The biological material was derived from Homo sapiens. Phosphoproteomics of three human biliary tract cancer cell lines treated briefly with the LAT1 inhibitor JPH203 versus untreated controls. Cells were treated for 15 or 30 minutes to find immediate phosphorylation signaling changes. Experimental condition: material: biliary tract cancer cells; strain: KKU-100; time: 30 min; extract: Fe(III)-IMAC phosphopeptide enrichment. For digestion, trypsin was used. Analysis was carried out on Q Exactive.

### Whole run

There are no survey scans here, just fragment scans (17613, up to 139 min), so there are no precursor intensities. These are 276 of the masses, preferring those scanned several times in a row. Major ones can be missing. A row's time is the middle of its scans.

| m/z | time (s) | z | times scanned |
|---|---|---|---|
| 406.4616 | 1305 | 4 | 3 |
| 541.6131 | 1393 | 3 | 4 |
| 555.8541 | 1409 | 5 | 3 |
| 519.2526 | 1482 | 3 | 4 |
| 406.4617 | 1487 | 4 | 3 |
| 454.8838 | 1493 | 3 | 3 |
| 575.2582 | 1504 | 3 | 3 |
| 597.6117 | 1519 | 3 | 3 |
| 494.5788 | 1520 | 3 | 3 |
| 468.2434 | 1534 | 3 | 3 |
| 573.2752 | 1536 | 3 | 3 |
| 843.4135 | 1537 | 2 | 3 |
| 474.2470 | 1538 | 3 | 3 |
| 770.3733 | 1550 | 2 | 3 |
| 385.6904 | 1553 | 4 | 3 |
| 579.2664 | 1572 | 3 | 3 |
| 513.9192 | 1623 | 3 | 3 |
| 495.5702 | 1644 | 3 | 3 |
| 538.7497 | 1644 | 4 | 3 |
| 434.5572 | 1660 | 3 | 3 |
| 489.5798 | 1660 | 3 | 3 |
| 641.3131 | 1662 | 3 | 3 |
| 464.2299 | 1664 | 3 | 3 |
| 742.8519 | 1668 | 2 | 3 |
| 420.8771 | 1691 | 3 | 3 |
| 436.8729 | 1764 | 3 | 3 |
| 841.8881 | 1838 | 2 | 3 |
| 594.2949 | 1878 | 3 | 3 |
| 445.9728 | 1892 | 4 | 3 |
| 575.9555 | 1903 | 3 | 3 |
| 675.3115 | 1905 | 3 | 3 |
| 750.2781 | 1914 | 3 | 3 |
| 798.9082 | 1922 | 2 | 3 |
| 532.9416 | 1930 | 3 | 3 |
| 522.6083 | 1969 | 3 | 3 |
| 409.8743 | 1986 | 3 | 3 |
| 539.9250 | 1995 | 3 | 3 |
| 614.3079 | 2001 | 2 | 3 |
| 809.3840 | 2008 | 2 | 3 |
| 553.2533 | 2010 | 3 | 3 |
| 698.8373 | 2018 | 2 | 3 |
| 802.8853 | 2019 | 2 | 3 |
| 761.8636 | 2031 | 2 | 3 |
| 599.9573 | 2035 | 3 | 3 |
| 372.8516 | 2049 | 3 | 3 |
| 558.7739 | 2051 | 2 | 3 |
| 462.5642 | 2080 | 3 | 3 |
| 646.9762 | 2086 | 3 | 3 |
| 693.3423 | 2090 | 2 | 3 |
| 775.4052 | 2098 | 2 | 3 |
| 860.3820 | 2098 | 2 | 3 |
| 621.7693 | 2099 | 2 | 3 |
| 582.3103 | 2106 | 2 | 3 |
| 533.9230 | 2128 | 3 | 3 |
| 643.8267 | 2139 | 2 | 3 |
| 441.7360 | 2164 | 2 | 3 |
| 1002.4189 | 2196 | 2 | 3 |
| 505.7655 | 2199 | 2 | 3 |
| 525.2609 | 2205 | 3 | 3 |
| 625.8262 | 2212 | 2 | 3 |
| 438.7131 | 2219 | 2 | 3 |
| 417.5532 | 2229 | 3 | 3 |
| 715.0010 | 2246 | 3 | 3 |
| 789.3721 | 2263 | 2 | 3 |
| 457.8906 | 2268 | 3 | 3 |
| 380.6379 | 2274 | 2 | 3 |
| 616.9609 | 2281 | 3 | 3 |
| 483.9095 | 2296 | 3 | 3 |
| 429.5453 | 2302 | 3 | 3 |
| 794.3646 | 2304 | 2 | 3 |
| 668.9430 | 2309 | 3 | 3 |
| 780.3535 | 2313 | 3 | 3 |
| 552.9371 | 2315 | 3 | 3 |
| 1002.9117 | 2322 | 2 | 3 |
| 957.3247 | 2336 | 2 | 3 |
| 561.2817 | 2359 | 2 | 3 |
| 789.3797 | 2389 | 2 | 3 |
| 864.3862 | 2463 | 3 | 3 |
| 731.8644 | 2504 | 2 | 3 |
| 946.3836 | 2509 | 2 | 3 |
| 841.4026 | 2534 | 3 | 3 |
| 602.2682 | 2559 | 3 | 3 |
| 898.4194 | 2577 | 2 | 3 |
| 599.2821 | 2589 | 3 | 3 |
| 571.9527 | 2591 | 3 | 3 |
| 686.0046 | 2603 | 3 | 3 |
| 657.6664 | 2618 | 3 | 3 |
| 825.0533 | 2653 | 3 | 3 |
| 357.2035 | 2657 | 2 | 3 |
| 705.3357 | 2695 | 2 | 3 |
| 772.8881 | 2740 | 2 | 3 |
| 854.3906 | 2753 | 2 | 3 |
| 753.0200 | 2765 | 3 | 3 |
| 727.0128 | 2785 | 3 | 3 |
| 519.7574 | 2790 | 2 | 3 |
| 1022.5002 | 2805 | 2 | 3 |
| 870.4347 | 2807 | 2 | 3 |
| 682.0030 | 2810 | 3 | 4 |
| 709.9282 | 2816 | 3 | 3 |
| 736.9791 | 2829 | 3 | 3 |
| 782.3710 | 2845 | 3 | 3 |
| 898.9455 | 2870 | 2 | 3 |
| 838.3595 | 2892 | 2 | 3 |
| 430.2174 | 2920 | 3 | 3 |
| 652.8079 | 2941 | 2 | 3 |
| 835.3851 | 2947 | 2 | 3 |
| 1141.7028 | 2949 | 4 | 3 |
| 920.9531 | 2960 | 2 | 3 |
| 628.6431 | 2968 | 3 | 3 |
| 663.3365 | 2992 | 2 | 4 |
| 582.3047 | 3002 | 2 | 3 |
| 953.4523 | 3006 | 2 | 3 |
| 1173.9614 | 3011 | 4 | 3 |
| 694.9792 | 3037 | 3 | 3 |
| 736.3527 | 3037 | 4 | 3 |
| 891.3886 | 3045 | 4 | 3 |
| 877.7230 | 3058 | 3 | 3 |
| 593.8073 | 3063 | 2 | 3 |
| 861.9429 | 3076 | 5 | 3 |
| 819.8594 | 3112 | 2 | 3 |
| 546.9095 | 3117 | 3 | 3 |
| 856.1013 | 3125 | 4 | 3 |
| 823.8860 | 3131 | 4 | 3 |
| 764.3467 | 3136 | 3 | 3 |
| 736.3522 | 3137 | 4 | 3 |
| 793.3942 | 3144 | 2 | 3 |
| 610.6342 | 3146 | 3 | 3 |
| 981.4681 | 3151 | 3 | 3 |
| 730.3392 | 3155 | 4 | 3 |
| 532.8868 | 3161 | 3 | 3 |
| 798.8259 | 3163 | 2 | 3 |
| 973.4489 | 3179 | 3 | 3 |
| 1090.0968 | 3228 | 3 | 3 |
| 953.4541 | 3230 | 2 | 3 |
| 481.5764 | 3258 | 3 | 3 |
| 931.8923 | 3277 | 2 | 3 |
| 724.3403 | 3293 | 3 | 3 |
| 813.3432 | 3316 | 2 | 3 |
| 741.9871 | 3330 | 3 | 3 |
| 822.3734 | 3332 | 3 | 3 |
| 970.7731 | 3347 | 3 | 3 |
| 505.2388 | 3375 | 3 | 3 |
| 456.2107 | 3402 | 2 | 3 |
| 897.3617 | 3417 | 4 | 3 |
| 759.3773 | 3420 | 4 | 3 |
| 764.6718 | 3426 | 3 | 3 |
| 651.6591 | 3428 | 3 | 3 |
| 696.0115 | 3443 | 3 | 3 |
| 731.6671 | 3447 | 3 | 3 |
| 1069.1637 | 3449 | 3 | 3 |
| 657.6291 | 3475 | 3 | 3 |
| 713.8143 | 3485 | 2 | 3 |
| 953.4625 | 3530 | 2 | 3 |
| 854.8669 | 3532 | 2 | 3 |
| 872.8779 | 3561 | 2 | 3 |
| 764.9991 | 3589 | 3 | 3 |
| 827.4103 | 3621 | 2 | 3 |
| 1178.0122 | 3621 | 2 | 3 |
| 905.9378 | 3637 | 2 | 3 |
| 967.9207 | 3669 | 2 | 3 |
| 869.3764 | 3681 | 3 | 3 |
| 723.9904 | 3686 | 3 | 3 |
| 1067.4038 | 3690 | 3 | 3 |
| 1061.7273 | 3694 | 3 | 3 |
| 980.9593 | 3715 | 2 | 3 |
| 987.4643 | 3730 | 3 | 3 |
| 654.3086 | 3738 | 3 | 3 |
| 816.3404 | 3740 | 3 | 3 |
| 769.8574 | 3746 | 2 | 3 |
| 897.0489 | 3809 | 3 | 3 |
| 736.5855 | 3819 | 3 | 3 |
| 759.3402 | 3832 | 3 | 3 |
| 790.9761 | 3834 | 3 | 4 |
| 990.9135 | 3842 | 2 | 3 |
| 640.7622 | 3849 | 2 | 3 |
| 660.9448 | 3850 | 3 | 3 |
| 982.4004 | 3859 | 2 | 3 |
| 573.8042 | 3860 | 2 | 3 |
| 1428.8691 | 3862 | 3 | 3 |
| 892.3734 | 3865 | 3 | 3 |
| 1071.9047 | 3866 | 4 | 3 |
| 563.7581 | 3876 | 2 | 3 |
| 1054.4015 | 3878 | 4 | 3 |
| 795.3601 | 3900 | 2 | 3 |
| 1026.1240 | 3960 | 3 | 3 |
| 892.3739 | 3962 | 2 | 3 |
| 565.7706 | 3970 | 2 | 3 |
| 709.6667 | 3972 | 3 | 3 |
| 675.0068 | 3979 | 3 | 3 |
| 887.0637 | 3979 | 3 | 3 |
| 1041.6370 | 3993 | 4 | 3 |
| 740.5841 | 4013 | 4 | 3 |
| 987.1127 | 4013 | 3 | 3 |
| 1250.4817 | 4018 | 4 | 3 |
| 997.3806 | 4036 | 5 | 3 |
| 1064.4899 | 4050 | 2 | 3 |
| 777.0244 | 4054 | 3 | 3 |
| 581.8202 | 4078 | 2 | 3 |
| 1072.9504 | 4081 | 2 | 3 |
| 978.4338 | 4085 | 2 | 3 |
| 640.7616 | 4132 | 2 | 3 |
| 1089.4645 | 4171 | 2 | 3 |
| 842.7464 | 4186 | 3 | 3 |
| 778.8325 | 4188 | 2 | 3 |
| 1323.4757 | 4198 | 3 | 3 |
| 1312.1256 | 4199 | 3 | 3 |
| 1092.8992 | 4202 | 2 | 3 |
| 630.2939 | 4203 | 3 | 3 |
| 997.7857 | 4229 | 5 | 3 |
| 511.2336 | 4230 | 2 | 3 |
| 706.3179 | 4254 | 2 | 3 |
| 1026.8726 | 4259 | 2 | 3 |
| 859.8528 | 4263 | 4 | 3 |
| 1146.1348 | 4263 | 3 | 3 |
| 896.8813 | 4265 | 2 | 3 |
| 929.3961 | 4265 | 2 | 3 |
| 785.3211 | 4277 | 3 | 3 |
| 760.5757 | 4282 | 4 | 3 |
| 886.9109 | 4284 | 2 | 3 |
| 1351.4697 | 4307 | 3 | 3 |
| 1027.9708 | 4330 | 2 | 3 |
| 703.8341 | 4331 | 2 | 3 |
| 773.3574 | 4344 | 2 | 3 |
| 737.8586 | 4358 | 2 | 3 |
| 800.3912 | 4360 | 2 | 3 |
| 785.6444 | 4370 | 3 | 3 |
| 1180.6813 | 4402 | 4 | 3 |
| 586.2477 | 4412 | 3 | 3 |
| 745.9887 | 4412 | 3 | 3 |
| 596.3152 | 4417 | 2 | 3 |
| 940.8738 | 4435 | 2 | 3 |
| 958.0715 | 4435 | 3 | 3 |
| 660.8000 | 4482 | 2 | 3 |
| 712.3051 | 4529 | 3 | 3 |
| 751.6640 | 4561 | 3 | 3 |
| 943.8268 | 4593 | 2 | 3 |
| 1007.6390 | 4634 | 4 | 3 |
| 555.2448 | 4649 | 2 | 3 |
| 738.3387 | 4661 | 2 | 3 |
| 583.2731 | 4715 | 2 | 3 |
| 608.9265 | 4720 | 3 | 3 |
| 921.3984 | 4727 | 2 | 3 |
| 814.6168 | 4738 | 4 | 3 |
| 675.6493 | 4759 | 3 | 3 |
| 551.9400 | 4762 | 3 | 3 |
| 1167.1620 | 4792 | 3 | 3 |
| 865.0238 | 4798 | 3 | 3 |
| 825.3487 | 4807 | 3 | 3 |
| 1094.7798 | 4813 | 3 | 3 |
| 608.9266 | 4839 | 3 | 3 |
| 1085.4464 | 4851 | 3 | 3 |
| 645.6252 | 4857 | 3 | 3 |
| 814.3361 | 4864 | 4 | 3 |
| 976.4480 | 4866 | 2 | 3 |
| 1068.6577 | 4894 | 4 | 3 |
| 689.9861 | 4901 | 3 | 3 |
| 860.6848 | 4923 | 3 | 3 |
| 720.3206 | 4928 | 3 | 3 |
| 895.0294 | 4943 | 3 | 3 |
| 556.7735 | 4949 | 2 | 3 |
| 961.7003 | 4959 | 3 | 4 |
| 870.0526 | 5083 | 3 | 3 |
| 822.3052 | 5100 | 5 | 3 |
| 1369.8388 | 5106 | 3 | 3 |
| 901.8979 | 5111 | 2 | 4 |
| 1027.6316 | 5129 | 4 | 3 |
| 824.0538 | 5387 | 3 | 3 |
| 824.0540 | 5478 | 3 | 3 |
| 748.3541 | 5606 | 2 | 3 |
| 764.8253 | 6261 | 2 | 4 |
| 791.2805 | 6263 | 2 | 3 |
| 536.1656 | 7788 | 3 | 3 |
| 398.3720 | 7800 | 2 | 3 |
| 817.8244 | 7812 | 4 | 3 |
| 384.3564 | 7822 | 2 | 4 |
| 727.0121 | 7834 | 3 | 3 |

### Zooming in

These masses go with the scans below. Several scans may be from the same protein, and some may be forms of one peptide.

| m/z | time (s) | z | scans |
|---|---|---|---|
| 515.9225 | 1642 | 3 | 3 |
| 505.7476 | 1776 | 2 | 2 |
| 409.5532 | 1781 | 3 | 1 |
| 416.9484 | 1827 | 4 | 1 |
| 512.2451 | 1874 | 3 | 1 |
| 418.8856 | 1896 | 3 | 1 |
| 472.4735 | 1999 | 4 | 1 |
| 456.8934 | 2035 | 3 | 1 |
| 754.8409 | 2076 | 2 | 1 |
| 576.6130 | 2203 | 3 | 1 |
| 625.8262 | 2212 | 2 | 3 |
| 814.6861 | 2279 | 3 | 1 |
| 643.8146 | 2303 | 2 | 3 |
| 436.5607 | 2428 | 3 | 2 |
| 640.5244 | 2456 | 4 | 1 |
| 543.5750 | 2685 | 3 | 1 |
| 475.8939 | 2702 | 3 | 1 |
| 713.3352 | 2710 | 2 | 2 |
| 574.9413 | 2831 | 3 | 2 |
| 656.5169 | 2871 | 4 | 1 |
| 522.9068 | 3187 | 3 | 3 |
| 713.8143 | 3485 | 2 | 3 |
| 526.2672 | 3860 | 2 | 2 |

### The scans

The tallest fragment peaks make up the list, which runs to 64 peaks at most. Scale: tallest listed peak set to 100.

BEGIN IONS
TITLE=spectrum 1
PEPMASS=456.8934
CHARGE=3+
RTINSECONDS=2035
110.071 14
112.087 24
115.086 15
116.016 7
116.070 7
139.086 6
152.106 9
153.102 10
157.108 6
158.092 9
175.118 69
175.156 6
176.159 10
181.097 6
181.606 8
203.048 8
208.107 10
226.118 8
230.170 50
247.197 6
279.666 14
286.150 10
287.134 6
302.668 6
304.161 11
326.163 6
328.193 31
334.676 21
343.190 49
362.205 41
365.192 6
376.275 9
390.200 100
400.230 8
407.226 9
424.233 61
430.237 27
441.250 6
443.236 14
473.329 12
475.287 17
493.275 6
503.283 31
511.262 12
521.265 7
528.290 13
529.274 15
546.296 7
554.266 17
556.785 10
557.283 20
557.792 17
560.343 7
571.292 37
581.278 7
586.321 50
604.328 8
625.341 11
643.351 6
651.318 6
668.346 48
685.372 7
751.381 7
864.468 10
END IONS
Peptide: (+229.16)-C(+57.02)LT(+79.97)PQRER
Match probability: 0.99
Protein: Serine/arginine repetitive matrix protein 2 (SRRM2, Q9UQ35)
Marked peaks: {"y1": 175.118, "y2": 304.161, "y5": 685.372, "y5²⁺": 343.190, "b1": 390.200, "b2": 503.283, "y1-H2O": 157.108, "y1-NH3": 158.092, "y2-H2O": 286.150, "y2-NH3": 287.134, "y3-NH3": 443.236, "y4-NH3": 571.292, "y5-NH3": 668.346, "y5-NH3²⁺": 334.676, "y7-H3PO4²⁺": 441.250, "b3-H3PO4": 586.321, "a1": 362.205, "a2": 475.287, "p-H3PO4³⁺": 424.233, "internal-PQ": 226.118, "internal-PQRE": 511.262, "imm(R-NH3)": 112.087, "tag ion": 230.170}

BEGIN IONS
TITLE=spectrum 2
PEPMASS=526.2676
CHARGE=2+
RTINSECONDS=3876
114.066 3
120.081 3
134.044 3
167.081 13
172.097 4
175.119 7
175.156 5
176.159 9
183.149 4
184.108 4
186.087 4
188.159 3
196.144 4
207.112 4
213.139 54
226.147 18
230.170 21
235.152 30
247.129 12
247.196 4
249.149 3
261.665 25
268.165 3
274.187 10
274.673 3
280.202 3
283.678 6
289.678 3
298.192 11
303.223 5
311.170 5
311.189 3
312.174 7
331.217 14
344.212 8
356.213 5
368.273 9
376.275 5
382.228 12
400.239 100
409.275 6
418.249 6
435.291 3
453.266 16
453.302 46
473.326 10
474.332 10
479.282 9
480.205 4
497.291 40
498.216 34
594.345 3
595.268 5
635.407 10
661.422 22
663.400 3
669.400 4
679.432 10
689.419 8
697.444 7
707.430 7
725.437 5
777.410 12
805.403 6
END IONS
Peptide: (+229.16)-TS(+79.97)PPLLD
Match probability: 0.99
Protein: Serine/arginine repetitive matrix protein 2 (SRRM2, Q9UQ35) (or a close relative)
Marked peaks: {"y1": 134.044, "y2": 247.129, "b1": 331.217, "b2": 498.216, "b3": 595.268, "b5": 805.403, "b2-H3PO4": 400.239, "b2-H2O": 480.205, "b3-H3PO4": 497.291, "b4-H3PO4": 594.345, "b5-H3PO4": 707.430, "a1": 303.223, "a5": 777.410, "tag ion": 230.170}

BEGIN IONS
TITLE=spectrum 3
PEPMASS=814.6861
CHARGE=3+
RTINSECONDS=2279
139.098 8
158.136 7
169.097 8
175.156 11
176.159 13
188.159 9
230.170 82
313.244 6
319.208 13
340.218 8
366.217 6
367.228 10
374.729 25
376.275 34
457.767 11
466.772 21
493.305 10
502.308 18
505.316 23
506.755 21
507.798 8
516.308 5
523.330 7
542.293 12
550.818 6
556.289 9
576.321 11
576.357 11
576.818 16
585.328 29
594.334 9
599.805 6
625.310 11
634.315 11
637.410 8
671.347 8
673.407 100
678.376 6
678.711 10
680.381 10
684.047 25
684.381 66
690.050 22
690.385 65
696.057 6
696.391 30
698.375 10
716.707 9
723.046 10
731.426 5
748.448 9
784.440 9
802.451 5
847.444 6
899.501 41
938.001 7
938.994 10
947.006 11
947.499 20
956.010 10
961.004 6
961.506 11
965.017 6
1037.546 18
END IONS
Peptide: (+229.16)-HRRS(+79.97)PS(+79.97)VS(+79.97)S(+79.97)PEPAEK(+229.16)
Match probability: 0.99
Protein: Serine/arginine repetitive matrix protein 2 (SRRM2, Q9UQ35)
Marked peaks: {"y1": 376.275, "y2": 505.316, "y3": 576.357, "y4": 673.407, "y5": 802.451, "y6": 899.501, "b1": 367.228, "b2": 523.330, "b3²⁺": 340.218, "y5-H2O": 784.440, "b4-H3PO4": 748.448, "b4-H3PO4²⁺": 374.729, "b6-H3PO4²⁺": 506.755, "b7-H3PO4²⁺": 556.289, "tag ion": 230.170}

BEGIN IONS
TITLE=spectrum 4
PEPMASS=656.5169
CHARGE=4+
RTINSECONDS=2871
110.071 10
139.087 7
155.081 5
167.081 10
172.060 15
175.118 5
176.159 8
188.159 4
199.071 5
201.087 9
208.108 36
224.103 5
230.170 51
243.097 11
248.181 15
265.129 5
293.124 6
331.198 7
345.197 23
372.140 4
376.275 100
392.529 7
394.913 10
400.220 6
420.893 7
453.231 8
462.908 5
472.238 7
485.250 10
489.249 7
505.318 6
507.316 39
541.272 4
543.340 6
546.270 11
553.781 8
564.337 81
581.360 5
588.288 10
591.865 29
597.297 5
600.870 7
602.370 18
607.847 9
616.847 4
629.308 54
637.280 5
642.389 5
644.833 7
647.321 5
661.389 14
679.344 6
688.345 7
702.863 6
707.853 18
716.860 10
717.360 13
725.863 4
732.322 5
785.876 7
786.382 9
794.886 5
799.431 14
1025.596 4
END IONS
Peptide: (+229.16)-DGSGT(+79.97)PSRHS(+79.97)LS(+79.97)GSS(+79.97)PGMK(+229.16)
Match probability: 0.15
Other candidates: (+229.16)-DGSGTPS(+79.97)RHS(+79.97)LS(+79.97)GSS(+79.97)PGMK(+229.16), 0.15; (+229.16)-DGSGT(+79.97)PSRHSLS(+79.97)GS(+79.97)S(+79.97)PGMK(+229.16), 0.15; (+229.16)-DGSGTPS(+79.97)RHSLS(+79.97)GS(+79.97)S(+79.97)PGMK(+229.16), 0.15
Positional isomers that this scan does not fully resolve.
Protein: Serine/arginine repetitive matrix protein 2 (SRRM2, Q9UQ35), if the peptide is right
Marked peaks, assuming the first: {"y1": 376.275, "y2": 507.316, "y3": 564.337, "y4": 661.389, "y4²⁺": 331.198, "b1": 345.197, "b3": 489.249, "b4": 546.270, "b5-H3PO4": 629.308, "b8-H3PO4²⁺": 485.250, "b9-H3PO4²⁺": 553.781, "b10-H3PO4²⁺": 637.280, "internal-PG": 155.081, "imm(H)": 110.071, "tag ion": 230.170}

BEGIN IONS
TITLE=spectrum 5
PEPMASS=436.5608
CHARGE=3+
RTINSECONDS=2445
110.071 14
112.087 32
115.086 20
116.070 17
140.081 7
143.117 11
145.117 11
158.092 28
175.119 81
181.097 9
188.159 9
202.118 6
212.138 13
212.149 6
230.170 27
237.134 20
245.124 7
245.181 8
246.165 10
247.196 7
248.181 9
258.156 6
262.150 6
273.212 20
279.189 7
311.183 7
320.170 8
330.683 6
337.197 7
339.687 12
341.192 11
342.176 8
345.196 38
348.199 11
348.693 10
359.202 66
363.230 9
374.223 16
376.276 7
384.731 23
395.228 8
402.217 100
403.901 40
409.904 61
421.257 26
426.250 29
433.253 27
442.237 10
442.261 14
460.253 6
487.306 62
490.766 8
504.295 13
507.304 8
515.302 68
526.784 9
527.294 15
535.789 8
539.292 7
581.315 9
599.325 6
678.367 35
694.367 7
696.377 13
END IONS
Peptide: (+229.16)-DGLPRT(+79.97)PSR
Match probability: 0.99
Protein: Serine/arginine repetitive matrix protein 2 (SRRM2, Q9UQ35)
Marked peaks: {"y1": 175.119, "y2": 262.150, "y3": 359.202, "b1": 345.196, "b2": 402.217, "b3": 515.302, "b5²⁺": 384.731, "y1-NH3": 158.092, "y2-NH3": 245.124, "y3-H2O": 341.192, "y3-NH3": 342.176, "y4-H3PO4": 442.237, "y6-H3PO4²⁺": 348.199, "y8-H3PO4²⁺": 433.253, "b6-H3PO4²⁺": 426.250, "a2": 374.223, "a3": 487.306, "p-H3PO4³⁺": 403.901, "imm(R-NH3)": 112.087, "tag ion": 230.170}

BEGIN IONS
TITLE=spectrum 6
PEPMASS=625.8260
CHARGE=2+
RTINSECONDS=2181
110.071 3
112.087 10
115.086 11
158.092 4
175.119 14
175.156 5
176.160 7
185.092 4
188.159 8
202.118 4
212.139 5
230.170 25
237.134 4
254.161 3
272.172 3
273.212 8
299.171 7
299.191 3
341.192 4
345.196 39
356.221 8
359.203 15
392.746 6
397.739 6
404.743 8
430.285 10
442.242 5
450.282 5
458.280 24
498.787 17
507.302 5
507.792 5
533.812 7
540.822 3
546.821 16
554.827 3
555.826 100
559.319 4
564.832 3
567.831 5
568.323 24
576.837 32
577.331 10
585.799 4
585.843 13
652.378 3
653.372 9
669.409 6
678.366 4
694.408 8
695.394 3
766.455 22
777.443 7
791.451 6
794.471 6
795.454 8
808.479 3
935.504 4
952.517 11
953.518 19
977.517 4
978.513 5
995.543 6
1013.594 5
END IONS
Peptide: (+229.16)-DIPRT(+79.97)PSR
Match probability: 0.95
Protein: Serine/arginine repetitive matrix protein 2 (SRRM2, Q9UQ35)
Marked peaks: {"y1": 175.119, "y3": 359.203, "b1": 345.196, "b2": 458.280, "b4²⁺": 356.221, "y1-NH3": 158.092, "y3-H2O": 341.192, "y4-H3PO4": 442.242, "y6-H3PO4": 695.394, "y7-H3PO4": 808.479, "y7-H3PO4²⁺": 404.743, "b4-NH3": 694.408, "b5-H3PO4": 794.471, "b5-H3PO4²⁺": 397.739, "a2": 430.285, "p-H3PO4²⁺": 576.837, "imm(R-NH3)": 112.087, "tag ion": 230.170}

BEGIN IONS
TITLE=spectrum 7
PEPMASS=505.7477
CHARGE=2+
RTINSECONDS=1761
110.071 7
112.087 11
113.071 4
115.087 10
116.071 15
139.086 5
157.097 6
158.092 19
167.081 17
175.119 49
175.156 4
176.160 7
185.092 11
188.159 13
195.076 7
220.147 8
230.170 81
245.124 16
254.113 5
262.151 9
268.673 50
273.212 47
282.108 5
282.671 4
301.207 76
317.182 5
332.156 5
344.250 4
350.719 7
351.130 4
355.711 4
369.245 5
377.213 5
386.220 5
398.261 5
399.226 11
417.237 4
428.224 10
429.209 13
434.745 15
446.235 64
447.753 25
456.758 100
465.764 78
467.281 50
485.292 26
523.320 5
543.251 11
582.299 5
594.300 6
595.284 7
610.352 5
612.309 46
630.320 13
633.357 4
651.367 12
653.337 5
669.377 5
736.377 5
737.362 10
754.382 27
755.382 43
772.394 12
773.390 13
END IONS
Peptide: (+229.16)-APS(+79.97)PSSR
Match probability: 0.99
Protein: Serine/arginine repetitive matrix protein 2 (SRRM2, Q9UQ35)
Marked peaks: {"y1": 175.119, "y2": 262.151, "y4": 446.235, "b1": 301.207, "b2": 398.261, "y1-NH3": 158.092, "y2-NH3": 245.124, "y3-NH3": 332.156, "y4-H2O": 428.224, "y4-NH3": 429.209, "y6-H3PO4": 612.309, "b3-H3PO4": 467.281, "b5-H3PO4": 651.367, "a1": 273.212, "p-H3PO4²⁺": 456.758, "internal-PS-CO": 157.097, "internal-PS-H2O": 167.081, "internal-PS": 185.092, "imm(R-NH3)": 112.087, "tag ion": 230.170}

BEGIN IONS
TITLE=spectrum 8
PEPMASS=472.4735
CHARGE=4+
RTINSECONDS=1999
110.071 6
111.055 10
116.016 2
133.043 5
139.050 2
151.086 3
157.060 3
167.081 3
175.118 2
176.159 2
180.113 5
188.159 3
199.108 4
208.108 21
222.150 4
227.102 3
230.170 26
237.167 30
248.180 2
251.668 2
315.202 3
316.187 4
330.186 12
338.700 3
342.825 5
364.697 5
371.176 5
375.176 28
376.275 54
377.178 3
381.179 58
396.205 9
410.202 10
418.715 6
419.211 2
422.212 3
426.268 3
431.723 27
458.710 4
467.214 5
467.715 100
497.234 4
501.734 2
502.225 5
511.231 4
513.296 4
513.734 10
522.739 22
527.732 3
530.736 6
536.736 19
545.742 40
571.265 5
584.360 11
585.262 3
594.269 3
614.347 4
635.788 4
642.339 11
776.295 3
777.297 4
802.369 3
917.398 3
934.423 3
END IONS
Peptide: (+229.16)-GRSEC(+57.02)DSS(+79.97)PEPK(+229.16)
Match probability: 0.80
Other candidates: (+229.16)-GRSEC(+57.02)DS(+79.97)SPEPK(+229.16), 0.20
Positional isomers that this scan does not fully resolve.
Protein: Serine/arginine repetitive matrix protein 2 (SRRM2, Q9UQ35)
Marked peaks, assuming the first: {"y1": 376.275, "y2²⁺": 237.167, "b2²⁺": 222.150, "b4²⁺": 330.186, "b5²⁺": 410.202, "b6": 934.423, "b6²⁺": 467.715, "b7²⁺": 511.231, "y3-H2O": 584.360, "b2-NH3": 426.268, "b3-NH3": 513.296, "b4-NH3": 642.339, "b5-NH3": 802.369, "b6-NH3": 917.398, "b6-H2O²⁺": 458.710, "b7-H2O²⁺": 502.225, "b8-H3PO4²⁺": 545.742, "b9-H3PO4²⁺": 594.269, "internal-PE-CO": 199.108, "internal-PE": 227.102, "imm(C(cam))": 133.043, "tag ion": 230.170}

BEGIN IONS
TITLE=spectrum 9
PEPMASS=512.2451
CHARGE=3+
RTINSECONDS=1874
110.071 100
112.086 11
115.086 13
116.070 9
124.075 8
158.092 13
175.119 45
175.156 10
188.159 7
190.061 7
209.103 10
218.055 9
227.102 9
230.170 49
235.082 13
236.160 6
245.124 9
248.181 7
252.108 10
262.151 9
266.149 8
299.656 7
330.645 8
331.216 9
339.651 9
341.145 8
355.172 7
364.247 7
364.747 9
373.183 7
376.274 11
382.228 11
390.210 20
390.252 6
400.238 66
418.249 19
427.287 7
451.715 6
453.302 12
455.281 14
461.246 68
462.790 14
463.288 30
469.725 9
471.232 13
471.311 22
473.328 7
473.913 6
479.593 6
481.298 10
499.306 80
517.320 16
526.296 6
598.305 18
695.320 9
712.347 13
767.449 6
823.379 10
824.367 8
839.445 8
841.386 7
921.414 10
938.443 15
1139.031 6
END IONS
Peptide: (+229.16)-TS(+79.97)VPENHAQSR
Match probability: 0.95
Protein: Serine/arginine repetitive matrix protein 2 (SRRM2, Q9UQ35)
Marked peaks: {"y1": 175.119, "y2": 262.151, "y3": 390.210, "y4": 461.246, "y5": 598.305, "y5²⁺": 299.656, "y6": 712.347, "y7": 841.386, "y8": 938.443, "y8²⁺": 469.725, "b1": 331.216, "b5": 823.379, "y1-NH3": 158.092, "y2-NH3": 245.124, "y3-NH3": 373.183, "y6-NH3": 695.320, "y7-NH3": 824.367, "y8-NH3": 921.414, "b2-H3PO4": 400.238, "b3-H3PO4": 499.306, "b6-H3PO4": 839.445, "internal-HA": 209.103, "internal-PE": 227.102, "internal-NH": 252.108, "internal-PEN": 341.145, "imm(H)": 110.071, "imm(R-NH3)": 112.086, "tag ion": 230.170}

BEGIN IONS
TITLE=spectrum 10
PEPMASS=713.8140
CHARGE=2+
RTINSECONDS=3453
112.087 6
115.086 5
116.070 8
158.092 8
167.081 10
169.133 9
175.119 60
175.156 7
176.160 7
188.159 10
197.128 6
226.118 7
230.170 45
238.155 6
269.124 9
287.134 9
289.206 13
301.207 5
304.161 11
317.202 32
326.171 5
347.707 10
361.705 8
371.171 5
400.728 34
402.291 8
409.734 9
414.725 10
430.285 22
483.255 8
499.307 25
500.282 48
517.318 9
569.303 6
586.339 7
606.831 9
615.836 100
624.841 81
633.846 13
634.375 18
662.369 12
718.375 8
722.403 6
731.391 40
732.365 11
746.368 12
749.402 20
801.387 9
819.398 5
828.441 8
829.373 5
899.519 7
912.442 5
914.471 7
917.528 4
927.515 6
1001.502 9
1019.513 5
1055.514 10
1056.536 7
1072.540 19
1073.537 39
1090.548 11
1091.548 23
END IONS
Peptide: (+229.16)-SLS(+79.97)YS(+79.97)PVER
Match probability: 0.98
Protein: Serine/arginine repetitive matrix protein 2 (SRRM2, Q9UQ35)
Marked peaks: {"y1": 175.119, "y2": 304.161, "y4": 500.282, "b1": 317.202, "b2": 430.285, "y1-NH3": 158.092, "y2-NH3": 287.134, "y4-NH3": 483.255, "y5-H3PO4": 569.303, "y6-H3PO4": 732.365, "b3-H3PO4": 499.307, "b4-H3PO4": 662.369, "b5-H3PO4": 829.373, "a1": 289.206, "a2": 402.291, "internal-PVE": 326.171, "imm(R-NH3)": 112.087, "tag ion": 230.170}

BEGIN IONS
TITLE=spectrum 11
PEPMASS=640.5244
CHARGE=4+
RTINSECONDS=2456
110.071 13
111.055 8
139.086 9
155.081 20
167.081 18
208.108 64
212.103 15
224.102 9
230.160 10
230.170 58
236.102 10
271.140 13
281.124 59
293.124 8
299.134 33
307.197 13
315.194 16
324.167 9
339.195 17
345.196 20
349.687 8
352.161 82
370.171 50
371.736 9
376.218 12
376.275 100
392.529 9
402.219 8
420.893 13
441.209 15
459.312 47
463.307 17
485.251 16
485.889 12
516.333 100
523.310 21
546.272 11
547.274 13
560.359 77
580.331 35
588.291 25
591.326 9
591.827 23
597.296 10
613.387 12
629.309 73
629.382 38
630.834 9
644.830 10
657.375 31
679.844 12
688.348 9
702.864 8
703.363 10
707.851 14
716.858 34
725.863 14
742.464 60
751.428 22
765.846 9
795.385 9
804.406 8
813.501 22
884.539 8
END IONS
Peptide: (+229.16)-DGSGT(+79.97)PSRHSLS(+79.97)GSS(+79.97)PGM(+15.99)K(+229.16)
Match probability: 0.45
Other candidates: (+229.16)-DGSGT(+79.97)PSRHSLSGS(+79.97)S(+79.97)PGM(+15.99)K(+229.16), 0.25; (+229.16)-DGSGT(+79.97)PSRHSLS(+79.97)GS(+79.97)SPGM(+15.99)K(+229.16), 0.10
Positional isomers that this scan does not fully resolve.
Protein: Serine/arginine repetitive matrix protein 2 (SRRM2, Q9UQ35), if the peptide is right
Marked peaks, assuming the first: {"y1": 376.275, "y2": 523.310, "y3": 580.331, "y4²⁺": 339.195, "b1": 345.196, "b2": 402.219, "b4": 546.272, "y2-CH4SO": 459.312, "y3-CH4SO": 516.333, "y4-CH4SO": 613.387, "y4-CH4SO²⁺": 307.197, "b5-H3PO4": 629.309, "b8-H3PO4²⁺": 485.251, "b10-H3PO4²⁺": 597.296, "b13-H3PO4²⁺": 765.846, "imm(H)": 110.071, "tag ion": 230.170}

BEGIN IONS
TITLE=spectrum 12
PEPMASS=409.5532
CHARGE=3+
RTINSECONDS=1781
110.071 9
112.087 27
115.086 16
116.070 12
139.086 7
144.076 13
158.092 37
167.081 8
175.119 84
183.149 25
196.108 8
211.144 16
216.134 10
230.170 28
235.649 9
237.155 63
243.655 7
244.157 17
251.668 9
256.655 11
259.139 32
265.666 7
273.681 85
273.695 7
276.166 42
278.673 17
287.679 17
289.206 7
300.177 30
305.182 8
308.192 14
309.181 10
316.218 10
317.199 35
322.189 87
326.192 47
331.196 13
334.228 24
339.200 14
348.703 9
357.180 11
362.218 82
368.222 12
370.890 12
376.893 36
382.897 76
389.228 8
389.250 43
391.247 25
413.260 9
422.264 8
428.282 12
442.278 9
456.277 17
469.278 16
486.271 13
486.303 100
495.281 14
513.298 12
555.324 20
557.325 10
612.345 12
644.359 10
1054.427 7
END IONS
Peptide: (+229.16)-SRTS(+79.97)PITR
Match probability: 0.98
Protein: Serine/arginine repetitive matrix protein 2 (SRRM2, Q9UQ35)
Marked peaks: {"y1": 175.119, "y2": 276.166, "y3": 389.250, "y4": 486.303, "y4²⁺": 243.655, "b1": 317.199, "b2²⁺": 237.155, "b3²⁺": 287.679, "y1-NH3": 158.092, "y2-NH3": 259.139, "y4-NH3": 469.278, "y5-H3PO4": 555.324, "b2-NH3": 456.277, "b3-NH3": 557.325, "b3-H2O²⁺": 278.673, "b4-H3PO4²⁺": 322.189, "a1": 289.206, "p-H3PO4³⁺": 376.893, "internal-PI-CO": 183.149, "internal-PI": 211.144, "imm(R-NH3)": 112.087, "tag ion": 230.170}

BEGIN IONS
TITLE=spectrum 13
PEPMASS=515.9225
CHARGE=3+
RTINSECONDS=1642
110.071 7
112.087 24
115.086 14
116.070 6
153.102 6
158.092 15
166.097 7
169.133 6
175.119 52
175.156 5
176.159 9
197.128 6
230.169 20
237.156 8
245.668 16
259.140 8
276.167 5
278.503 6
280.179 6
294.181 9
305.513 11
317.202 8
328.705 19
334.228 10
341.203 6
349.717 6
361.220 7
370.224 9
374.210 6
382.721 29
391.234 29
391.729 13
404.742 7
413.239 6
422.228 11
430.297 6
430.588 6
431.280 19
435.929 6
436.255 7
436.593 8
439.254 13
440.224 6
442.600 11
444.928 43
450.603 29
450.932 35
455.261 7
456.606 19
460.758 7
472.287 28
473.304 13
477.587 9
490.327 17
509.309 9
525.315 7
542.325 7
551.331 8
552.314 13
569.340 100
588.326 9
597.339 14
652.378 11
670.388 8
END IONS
Peptide: (+229.16)-SRS(+79.97)RT(+79.97)PPVTR
Match probability: 0.98
Protein: Serine/arginine repetitive matrix protein 2 (SRRM2, Q9UQ35)
Marked peaks: {"y1": 175.119, "y2": 276.167, "y4": 472.287, "y5": 569.340, "b1": 317.202, "b2": 473.304, "b2²⁺": 237.156, "y1-NH3": 158.092, "y2-NH3": 259.140, "y4-NH3": 455.261, "y5-H2O": 551.331, "y5-NH3": 552.314, "y6-H3PO4": 652.378, "y7-H3PO4²⁺": 404.742, "b3-H3PO4": 542.325, "b4-H3PO4²⁺": 349.717, "b5-H3PO4²⁺": 440.224, "internal-PPV": 294.181, "imm(R-NH3)": 112.087, "tag ion": 230.169}

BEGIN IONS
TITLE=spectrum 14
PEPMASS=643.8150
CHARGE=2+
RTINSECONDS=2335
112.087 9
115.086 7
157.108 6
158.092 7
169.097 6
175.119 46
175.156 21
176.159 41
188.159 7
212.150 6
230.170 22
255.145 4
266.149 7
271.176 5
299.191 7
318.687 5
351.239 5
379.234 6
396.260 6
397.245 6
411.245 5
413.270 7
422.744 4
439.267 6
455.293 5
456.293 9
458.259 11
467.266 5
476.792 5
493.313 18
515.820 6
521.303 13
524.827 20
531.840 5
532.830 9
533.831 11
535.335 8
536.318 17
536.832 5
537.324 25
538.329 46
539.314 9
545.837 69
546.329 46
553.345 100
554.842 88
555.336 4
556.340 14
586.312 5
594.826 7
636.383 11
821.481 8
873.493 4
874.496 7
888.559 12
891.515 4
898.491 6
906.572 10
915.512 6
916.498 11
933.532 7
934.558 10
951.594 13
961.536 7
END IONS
Peptide: (+229.16)-S(+79.97)RT(+79.97)PPAIR
Match probability: 0.99
Protein: Serine/arginine repetitive matrix protein 2 (SRRM2, Q9UQ35)
Marked peaks: {"y1": 175.119, "y4": 456.293, "y5": 553.345, "y1-H2O": 157.108, "y1-NH3": 158.092, "y2-NH3": 271.176, "y4-NH3": 439.267, "y5-NH3": 536.318, "y6-H3PO4": 636.383, "b2-H3PO4": 455.293, "p-H3PO4²⁺": 594.826, "internal-PPA": 266.149, "internal-PPAI": 379.234, "imm(R-NH3)": 112.087, "tag ion": 230.170}

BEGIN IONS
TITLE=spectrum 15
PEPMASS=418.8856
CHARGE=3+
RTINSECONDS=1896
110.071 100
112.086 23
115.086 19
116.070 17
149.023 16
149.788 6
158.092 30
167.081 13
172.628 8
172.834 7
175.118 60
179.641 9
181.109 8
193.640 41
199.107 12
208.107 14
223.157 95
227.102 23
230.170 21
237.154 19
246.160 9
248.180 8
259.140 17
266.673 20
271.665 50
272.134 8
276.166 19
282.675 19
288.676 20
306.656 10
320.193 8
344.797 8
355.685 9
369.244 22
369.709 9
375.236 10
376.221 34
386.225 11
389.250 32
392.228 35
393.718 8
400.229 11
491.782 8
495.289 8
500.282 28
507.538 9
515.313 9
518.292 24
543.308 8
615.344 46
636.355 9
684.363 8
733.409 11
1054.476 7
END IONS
Peptide: (+229.16)-RSS(+79.97)PELTR
Match probability: 0.98
Protein: Serine/arginine repetitive matrix protein 2 (SRRM2, Q9UQ35)
Marked peaks: {"y1": 175.118, "y2": 276.166, "y3": 389.250, "y4": 518.292, "y5": 615.344, "b1²⁺": 193.640, "b2²⁺": 237.154, "y1-NH3": 158.092, "y2-NH3": 259.140, "y4-H2O": 500.282, "y6-H3PO4": 684.363, "b3-H3PO4²⁺": 271.665, "b4-H3PO4²⁺": 320.193, "b7-H3PO4²⁺": 491.782, "p-H3PO4³⁺": 386.225, "imm(R-NH3)": 112.086, "tag ion": 230.170}

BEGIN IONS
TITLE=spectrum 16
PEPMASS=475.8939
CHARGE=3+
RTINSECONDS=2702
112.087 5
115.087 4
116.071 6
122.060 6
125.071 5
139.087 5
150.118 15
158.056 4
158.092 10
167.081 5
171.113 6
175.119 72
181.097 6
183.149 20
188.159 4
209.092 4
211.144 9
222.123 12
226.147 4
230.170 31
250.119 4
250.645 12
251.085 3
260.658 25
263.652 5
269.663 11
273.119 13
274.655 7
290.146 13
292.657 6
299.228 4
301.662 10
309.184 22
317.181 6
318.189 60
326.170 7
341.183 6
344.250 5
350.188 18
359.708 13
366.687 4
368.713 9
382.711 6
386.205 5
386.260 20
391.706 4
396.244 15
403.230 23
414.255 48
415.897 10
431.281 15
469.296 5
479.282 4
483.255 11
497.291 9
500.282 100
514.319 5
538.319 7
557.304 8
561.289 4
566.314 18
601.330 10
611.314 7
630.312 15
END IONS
Peptide: (+229.16)-PSM(+15.99)S(+79.97)PTPLDR
Match probability: 0.95
Protein: Serine/arginine repetitive matrix protein 2 (SRRM2, Q9UQ35)
Marked peaks: {"y1": 175.119, "y2": 290.146, "y3": 403.230, "y4": 500.282, "y4²⁺": 250.645, "y5": 601.330, "b2": 414.255, "b3": 561.289, "y1-NH3": 158.092, "y2-NH3": 273.119, "y3-NH3": 386.205, "y4-NH3": 483.255, "y5-NH3²⁺": 292.657, "y6-NH3²⁺": 341.183, "b2-H2O": 396.244, "b3-CH4SO": 497.291, "b4-H3PO4": 630.312, "a1": 299.228, "a2": 386.260, "internal-PL-CO": 183.149, "internal-PL": 211.144, "internal-PLD": 326.170, "imm(R-NH3)": 112.087, "tag ion": 230.170}

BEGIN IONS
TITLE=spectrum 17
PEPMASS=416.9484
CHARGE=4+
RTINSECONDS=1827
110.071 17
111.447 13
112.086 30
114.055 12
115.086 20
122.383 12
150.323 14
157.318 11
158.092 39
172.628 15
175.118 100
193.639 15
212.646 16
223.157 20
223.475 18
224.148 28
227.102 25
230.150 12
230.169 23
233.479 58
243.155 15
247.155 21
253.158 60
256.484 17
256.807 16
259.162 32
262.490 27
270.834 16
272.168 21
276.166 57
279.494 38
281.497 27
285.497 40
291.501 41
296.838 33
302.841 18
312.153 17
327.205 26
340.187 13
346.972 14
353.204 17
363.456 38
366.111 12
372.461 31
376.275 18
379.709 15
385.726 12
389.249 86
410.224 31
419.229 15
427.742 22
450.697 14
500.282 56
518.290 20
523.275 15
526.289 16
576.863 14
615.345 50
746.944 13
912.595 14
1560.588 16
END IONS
Peptide: (+229.16)-RS(+79.97)SRSS(+79.97)PELTR
Match probability: 0.35
Other candidates: (+229.16)-RSSRS(+79.97)S(+79.97)PELTR, 0.25; (+229.16)-RSS(+79.97)RSS(+79.97)PELTR, 0.25; (+229.16)-RS(+79.97)SRS(+79.97)SPELTR, 0.05
Positional isomers that this scan does not fully resolve.
Protein: Serine/arginine repetitive matrix protein 2 (SRRM2, Q9UQ35)
Marked peaks, assuming the first: {"y1": 175.118, "y2": 276.166, "y3": 389.249, "y4": 518.290, "y5": 615.345, "b1²⁺": 193.639, "y1-NH3": 158.092, "y4-H2O": 500.282, "internal-PEL": 340.187, "imm(R-NH3)": 112.086, "tag ion": 230.169}

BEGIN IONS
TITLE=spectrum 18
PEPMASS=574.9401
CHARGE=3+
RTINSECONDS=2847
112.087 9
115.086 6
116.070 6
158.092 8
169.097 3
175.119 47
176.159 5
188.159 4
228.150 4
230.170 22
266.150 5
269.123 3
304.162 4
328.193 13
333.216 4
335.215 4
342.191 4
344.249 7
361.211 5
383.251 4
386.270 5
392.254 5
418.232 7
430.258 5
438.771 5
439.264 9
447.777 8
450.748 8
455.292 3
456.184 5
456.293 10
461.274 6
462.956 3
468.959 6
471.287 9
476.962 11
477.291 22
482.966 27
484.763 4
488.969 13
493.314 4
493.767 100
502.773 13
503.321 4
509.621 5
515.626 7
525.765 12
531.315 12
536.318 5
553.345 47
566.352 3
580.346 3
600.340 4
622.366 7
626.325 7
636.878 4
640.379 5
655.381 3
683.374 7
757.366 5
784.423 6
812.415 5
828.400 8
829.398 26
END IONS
Peptide: (+229.16)-RS(+79.97)LT(+79.97)RS(+79.97)PPAIR
Match probability: 0.98
Protein: Serine/arginine repetitive matrix protein 2 (SRRM2, Q9UQ35)
Marked peaks: {"y1": 175.119, "y4": 456.293, "y5": 553.345, "b1": 386.270, "y1-NH3": 158.092, "y4-NH3": 439.264, "y5-NH3": 536.318, "y6-H3PO4": 622.366, "b2-H3PO4": 455.292, "b2-H3PO4²⁺": 228.150, "internal-PPA": 266.150, "imm(R-NH3)": 112.087, "tag ion": 230.170}

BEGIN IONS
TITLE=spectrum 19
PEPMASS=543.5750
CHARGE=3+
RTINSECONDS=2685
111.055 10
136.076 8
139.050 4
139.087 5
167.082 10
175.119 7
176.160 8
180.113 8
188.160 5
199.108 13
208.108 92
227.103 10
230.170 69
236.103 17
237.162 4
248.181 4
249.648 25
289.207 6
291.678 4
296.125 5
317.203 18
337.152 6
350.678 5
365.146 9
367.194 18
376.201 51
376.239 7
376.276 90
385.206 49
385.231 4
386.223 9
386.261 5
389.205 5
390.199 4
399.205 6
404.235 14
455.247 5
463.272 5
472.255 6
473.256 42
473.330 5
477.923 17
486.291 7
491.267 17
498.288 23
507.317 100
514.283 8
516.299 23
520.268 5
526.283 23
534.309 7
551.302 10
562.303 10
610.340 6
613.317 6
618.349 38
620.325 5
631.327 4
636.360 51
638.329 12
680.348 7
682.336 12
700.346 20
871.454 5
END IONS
Peptide: (+229.16)-SSSAS(+79.97)S(+79.97)PEMK(+229.16)
Match probability: 0.99
Protein: Serine/arginine repetitive matrix protein 2 (SRRM2, Q9UQ35)
Marked peaks: {"y1": 376.276, "y2": 507.317, "y3": 636.360, "b1": 317.203, "b2": 404.235, "b3": 491.267, "b4": 562.303, "y3-H2O": 618.349, "b2-H2O": 386.223, "b3-H2O": 473.256, "b5-H3PO4": 631.327, "a1": 289.207, "a2": 376.239, "a3": 463.272, "a4": 534.309, "tag ion": 230.170}

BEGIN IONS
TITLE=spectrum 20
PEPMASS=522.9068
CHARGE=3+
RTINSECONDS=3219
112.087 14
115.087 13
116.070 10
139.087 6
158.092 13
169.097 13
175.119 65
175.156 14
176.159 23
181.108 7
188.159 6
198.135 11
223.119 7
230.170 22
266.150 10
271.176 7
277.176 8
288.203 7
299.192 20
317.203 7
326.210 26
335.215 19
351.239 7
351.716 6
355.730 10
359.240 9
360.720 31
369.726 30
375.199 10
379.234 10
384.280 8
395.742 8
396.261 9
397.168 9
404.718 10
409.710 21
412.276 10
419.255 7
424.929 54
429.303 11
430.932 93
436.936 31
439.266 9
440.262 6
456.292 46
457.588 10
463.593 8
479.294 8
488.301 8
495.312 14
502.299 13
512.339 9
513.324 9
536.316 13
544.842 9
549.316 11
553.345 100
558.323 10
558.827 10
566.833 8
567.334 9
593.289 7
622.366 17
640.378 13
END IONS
Compared with scan 18, this peptide measures about 156.10 Da lighter. Recurring here: scan 18's y1, y4 and y5.
Peptide: (+229.16)-S(+79.97)LT(+79.97)RS(+79.97)PPAIR
Match probability: 0.98
Protein: Serine/arginine repetitive matrix protein 2 (SRRM2, Q9UQ35)
Marked peaks: {"y1": 175.119, "y2": 288.203, "y3": 359.240, "y4": 456.292, "y5": 553.345, "y5²⁺": 277.176, "b1": 397.168, "y1-NH3": 158.092, "y2-NH3": 271.176, "y4-NH3": 439.266, "y5-NH3": 536.316, "y6-H3PO4": 622.366, "b2-H3PO4": 412.276, "b3-H3PO4": 593.289, "b4-H3PO4²⁺": 375.199, "internal-PPA": 266.150, "internal-PPAI": 379.234, "imm(R-NH3)": 112.087, "tag ion": 230.170}

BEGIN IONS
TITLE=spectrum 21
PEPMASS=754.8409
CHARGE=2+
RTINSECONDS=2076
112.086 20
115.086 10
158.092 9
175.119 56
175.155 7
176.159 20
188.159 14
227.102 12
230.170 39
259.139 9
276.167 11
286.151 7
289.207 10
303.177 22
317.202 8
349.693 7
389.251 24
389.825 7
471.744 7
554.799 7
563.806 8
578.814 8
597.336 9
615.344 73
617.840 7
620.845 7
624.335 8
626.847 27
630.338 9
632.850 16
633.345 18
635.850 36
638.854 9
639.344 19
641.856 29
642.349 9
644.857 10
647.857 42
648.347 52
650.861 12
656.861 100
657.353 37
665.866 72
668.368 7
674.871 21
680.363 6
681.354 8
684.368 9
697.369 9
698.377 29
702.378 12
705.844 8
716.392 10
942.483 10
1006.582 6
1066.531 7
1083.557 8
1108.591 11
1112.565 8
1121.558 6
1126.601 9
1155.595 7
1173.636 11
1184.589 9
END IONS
Peptide: (+229.16)-SSRS(+79.97)S(+79.97)PELTR
Match probability: 0.40
Other candidates: (+229.16)-SS(+79.97)RSS(+79.97)PELTR, 0.40; (+229.16)-SS(+79.97)RS(+79.97)SPELTR, 0.10
Positional isomers that this scan does not fully resolve.
Protein: Serine/arginine repetitive matrix protein 2 (SRRM2, Q9UQ35)
Marked peaks, assuming the first: {"y1": 175.119, "y2": 276.167, "y3": 389.251, "y5": 615.344, "b1": 317.202, "y1-NH3": 158.092, "y2-NH3": 259.139, "y5-H2O": 597.336, "y6-H3PO4": 684.368, "a1": 289.207, "p-H3PO4²⁺": 705.844, "imm(R-NH3)": 112.086, "tag ion": 230.170}

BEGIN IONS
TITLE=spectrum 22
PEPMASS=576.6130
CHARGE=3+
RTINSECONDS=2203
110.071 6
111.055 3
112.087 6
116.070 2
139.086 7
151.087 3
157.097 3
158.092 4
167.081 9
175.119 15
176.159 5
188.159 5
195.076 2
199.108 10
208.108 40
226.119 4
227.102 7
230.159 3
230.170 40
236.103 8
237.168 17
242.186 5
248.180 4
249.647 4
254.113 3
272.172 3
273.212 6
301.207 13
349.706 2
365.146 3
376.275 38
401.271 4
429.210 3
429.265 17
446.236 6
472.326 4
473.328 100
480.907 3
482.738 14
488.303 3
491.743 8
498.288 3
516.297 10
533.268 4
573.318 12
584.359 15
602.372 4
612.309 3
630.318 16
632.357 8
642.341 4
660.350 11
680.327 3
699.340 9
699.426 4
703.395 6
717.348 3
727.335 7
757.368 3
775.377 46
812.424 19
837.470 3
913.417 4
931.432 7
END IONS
Peptide: (+229.16)-AQSGSDSS(+79.97)PEPK(+229.16)
Match probability: 0.85
Other candidates: (+229.16)-AQSGSDS(+79.97)SPEPK(+229.16), 0.10
Positional isomers that this scan does not fully resolve.
Protein: Serine/arginine repetitive matrix protein 2 (SRRM2, Q9UQ35)
Marked peaks, assuming the first: {"y1": 376.275, "y2": 473.328, "y2²⁺": 237.168, "y3": 602.372, "y4": 699.426, "b1": 301.207, "b2": 429.265, "b3": 516.297, "b4": 573.318, "b5": 660.350, "b6": 775.377, "y3-H2O": 584.359, "b3-H2O": 498.288, "b5-H2O": 642.341, "b6-H2O": 757.368, "b8-H3PO4": 931.432, "a1": 273.212, "a2": 401.271, "a3": 488.303, "a5": 632.357, "internal-PE-CO": 199.108, "internal-PE": 227.102, "tag ion": 230.170}

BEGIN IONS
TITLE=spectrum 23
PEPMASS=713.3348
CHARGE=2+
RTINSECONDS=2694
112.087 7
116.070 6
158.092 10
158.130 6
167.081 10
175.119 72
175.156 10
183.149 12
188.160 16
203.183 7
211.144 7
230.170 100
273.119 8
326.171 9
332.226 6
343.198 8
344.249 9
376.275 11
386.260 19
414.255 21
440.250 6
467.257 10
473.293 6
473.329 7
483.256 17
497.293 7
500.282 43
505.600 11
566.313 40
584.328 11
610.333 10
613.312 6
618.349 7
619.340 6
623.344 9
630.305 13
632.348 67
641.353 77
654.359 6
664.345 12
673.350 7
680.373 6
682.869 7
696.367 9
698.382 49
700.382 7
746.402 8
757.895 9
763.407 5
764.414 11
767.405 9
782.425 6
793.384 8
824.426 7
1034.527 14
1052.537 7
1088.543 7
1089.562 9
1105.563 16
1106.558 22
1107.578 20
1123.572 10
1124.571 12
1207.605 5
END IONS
The same neutral mass as scan 16, in a different charge state and at about the same time. The peaks in common include scan 16's b2, y1 and y4.
Peptide: (+229.16)-PSM(+15.99)S(+79.97)PTPLDR
Match probability: 0.70
Protein: Serine/arginine repetitive matrix protein 2 (SRRM2, Q9UQ35), if the peptide is right
Marked peaks: {"y1": 175.119, "y4": 500.282, "y6": 698.382, "b2": 414.255, "y1-NH3": 158.092, "y2-NH3": 273.119, "y4-NH3": 483.256, "y6-H2O": 680.373, "y7-H3PO4": 767.405, "b3-CH4SO": 497.293, "b4-H3PO4": 630.305, "a2": 386.260, "p-H3PO4²⁺": 664.345, "internal-PLD": 326.171, "imm(R-NH3)": 112.087, "tag ion": 230.170}

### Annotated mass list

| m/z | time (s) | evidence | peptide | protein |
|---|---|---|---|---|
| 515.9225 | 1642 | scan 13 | (+229.16)-SRS(+79.97)RT(+79.97)PPVTR | SRRM2 |
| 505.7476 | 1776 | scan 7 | (+229.16)-APS(+79.97)PSSR | SRRM2 |
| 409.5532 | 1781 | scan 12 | (+229.16)-SRTS(+79.97)PITR | SRRM2 |
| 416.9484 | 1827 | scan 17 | (+229.16)-RS(+79.97)SRSS(+79.97)PELTR (site uncertain) | SRRM2 |
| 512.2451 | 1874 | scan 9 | (+229.16)-TS(+79.97)VPENHAQSR | SRRM2 |
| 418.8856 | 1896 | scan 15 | (+229.16)-RSS(+79.97)PELTR | SRRM2 |
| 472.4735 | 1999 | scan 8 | (+229.16)-GRSEC(+57.02)DSS(+79.97)PEPK(+229.16) (site uncertain) | SRRM2 |
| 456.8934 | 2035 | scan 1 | (+229.16)-C(+57.02)LT(+79.97)PQRER | SRRM2 |
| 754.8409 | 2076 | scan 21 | (+229.16)-SSRS(+79.97)S(+79.97)PELTR (site uncertain) | SRRM2 |
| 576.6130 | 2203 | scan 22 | (+229.16)-AQSGSDSS(+79.97)PEPK(+229.16) (site uncertain) | SRRM2 |
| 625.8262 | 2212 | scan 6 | (+229.16)-DIPRT(+79.97)PSR | SRRM2 |
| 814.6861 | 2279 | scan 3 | (+229.16)-HRRS(+79.97)PS(+79.97)VS(+79.97)S(+79.97)PEPAEK(+229.16) | SRRM2 |
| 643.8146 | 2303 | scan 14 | (+229.16)-S(+79.97)RT(+79.97)PPAIR | SRRM2 |
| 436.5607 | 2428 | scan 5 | (+229.16)-DGLPRT(+79.97)PSR | SRRM2 |
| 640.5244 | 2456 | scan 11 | (+229.16)-DGSGT(+79.97)PSRHSLS(+79.97)GSS(+79.97)PGM(+15.99)K(+229.16) (only a guess) | SRRM2, if the peptide is right |
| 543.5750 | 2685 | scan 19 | (+229.16)-SSSAS(+79.97)S(+79.97)PEMK(+229.16) | SRRM2 |
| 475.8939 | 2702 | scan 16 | (+229.16)-PSM(+15.99)S(+79.97)PTPLDR | SRRM2 |
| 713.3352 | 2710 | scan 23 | (+229.16)-PSM(+15.99)S(+79.97)PTPLDR (uncertain) | SRRM2, if the peptide is right |
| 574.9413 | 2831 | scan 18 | (+229.16)-RS(+79.97)LT(+79.97)RS(+79.97)PPAIR | SRRM2 |
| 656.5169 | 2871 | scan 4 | (+229.16)-DGSGT(+79.97)PSRHS(+79.97)LS(+79.97)GSS(+79.97)PGMK(+229.16) (only a guess) | SRRM2, if the peptide is right |
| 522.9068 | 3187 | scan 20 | (+229.16)-S(+79.97)LT(+79.97)RS(+79.97)PPAIR | SRRM2 |
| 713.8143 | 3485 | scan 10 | (+229.16)-SLS(+79.97)YS(+79.97)PVER | SRRM2 |
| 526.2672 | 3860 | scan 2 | (+229.16)-TS(+79.97)PPLLD | SRRM2 (or a close relative) |

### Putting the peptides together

- Scans 1, 2, 3, 5, 6, 7, 8, 9, 10, 12, 13, 14, 15, 16, 17, 18, 19, 20, 21 and 22: 20 peptides of Serine/arginine repetitive matrix protein 2 (SRRM2, Q9UQ35). These scans cover residues 1419-1437, 1468-1487, 1509-1516, 1614-1625, 1689-1699, 1724-1738, 1923-1932, 1972-1979, 2020-2027, 2066-2076, 2120-2129, 2170-2180, 2397-2403, 2424-2430 and 2690-2698 of its 2752 residues. 1 of the peptides could also come from a close relative. Scans 4, 11 and 23 may belong here too.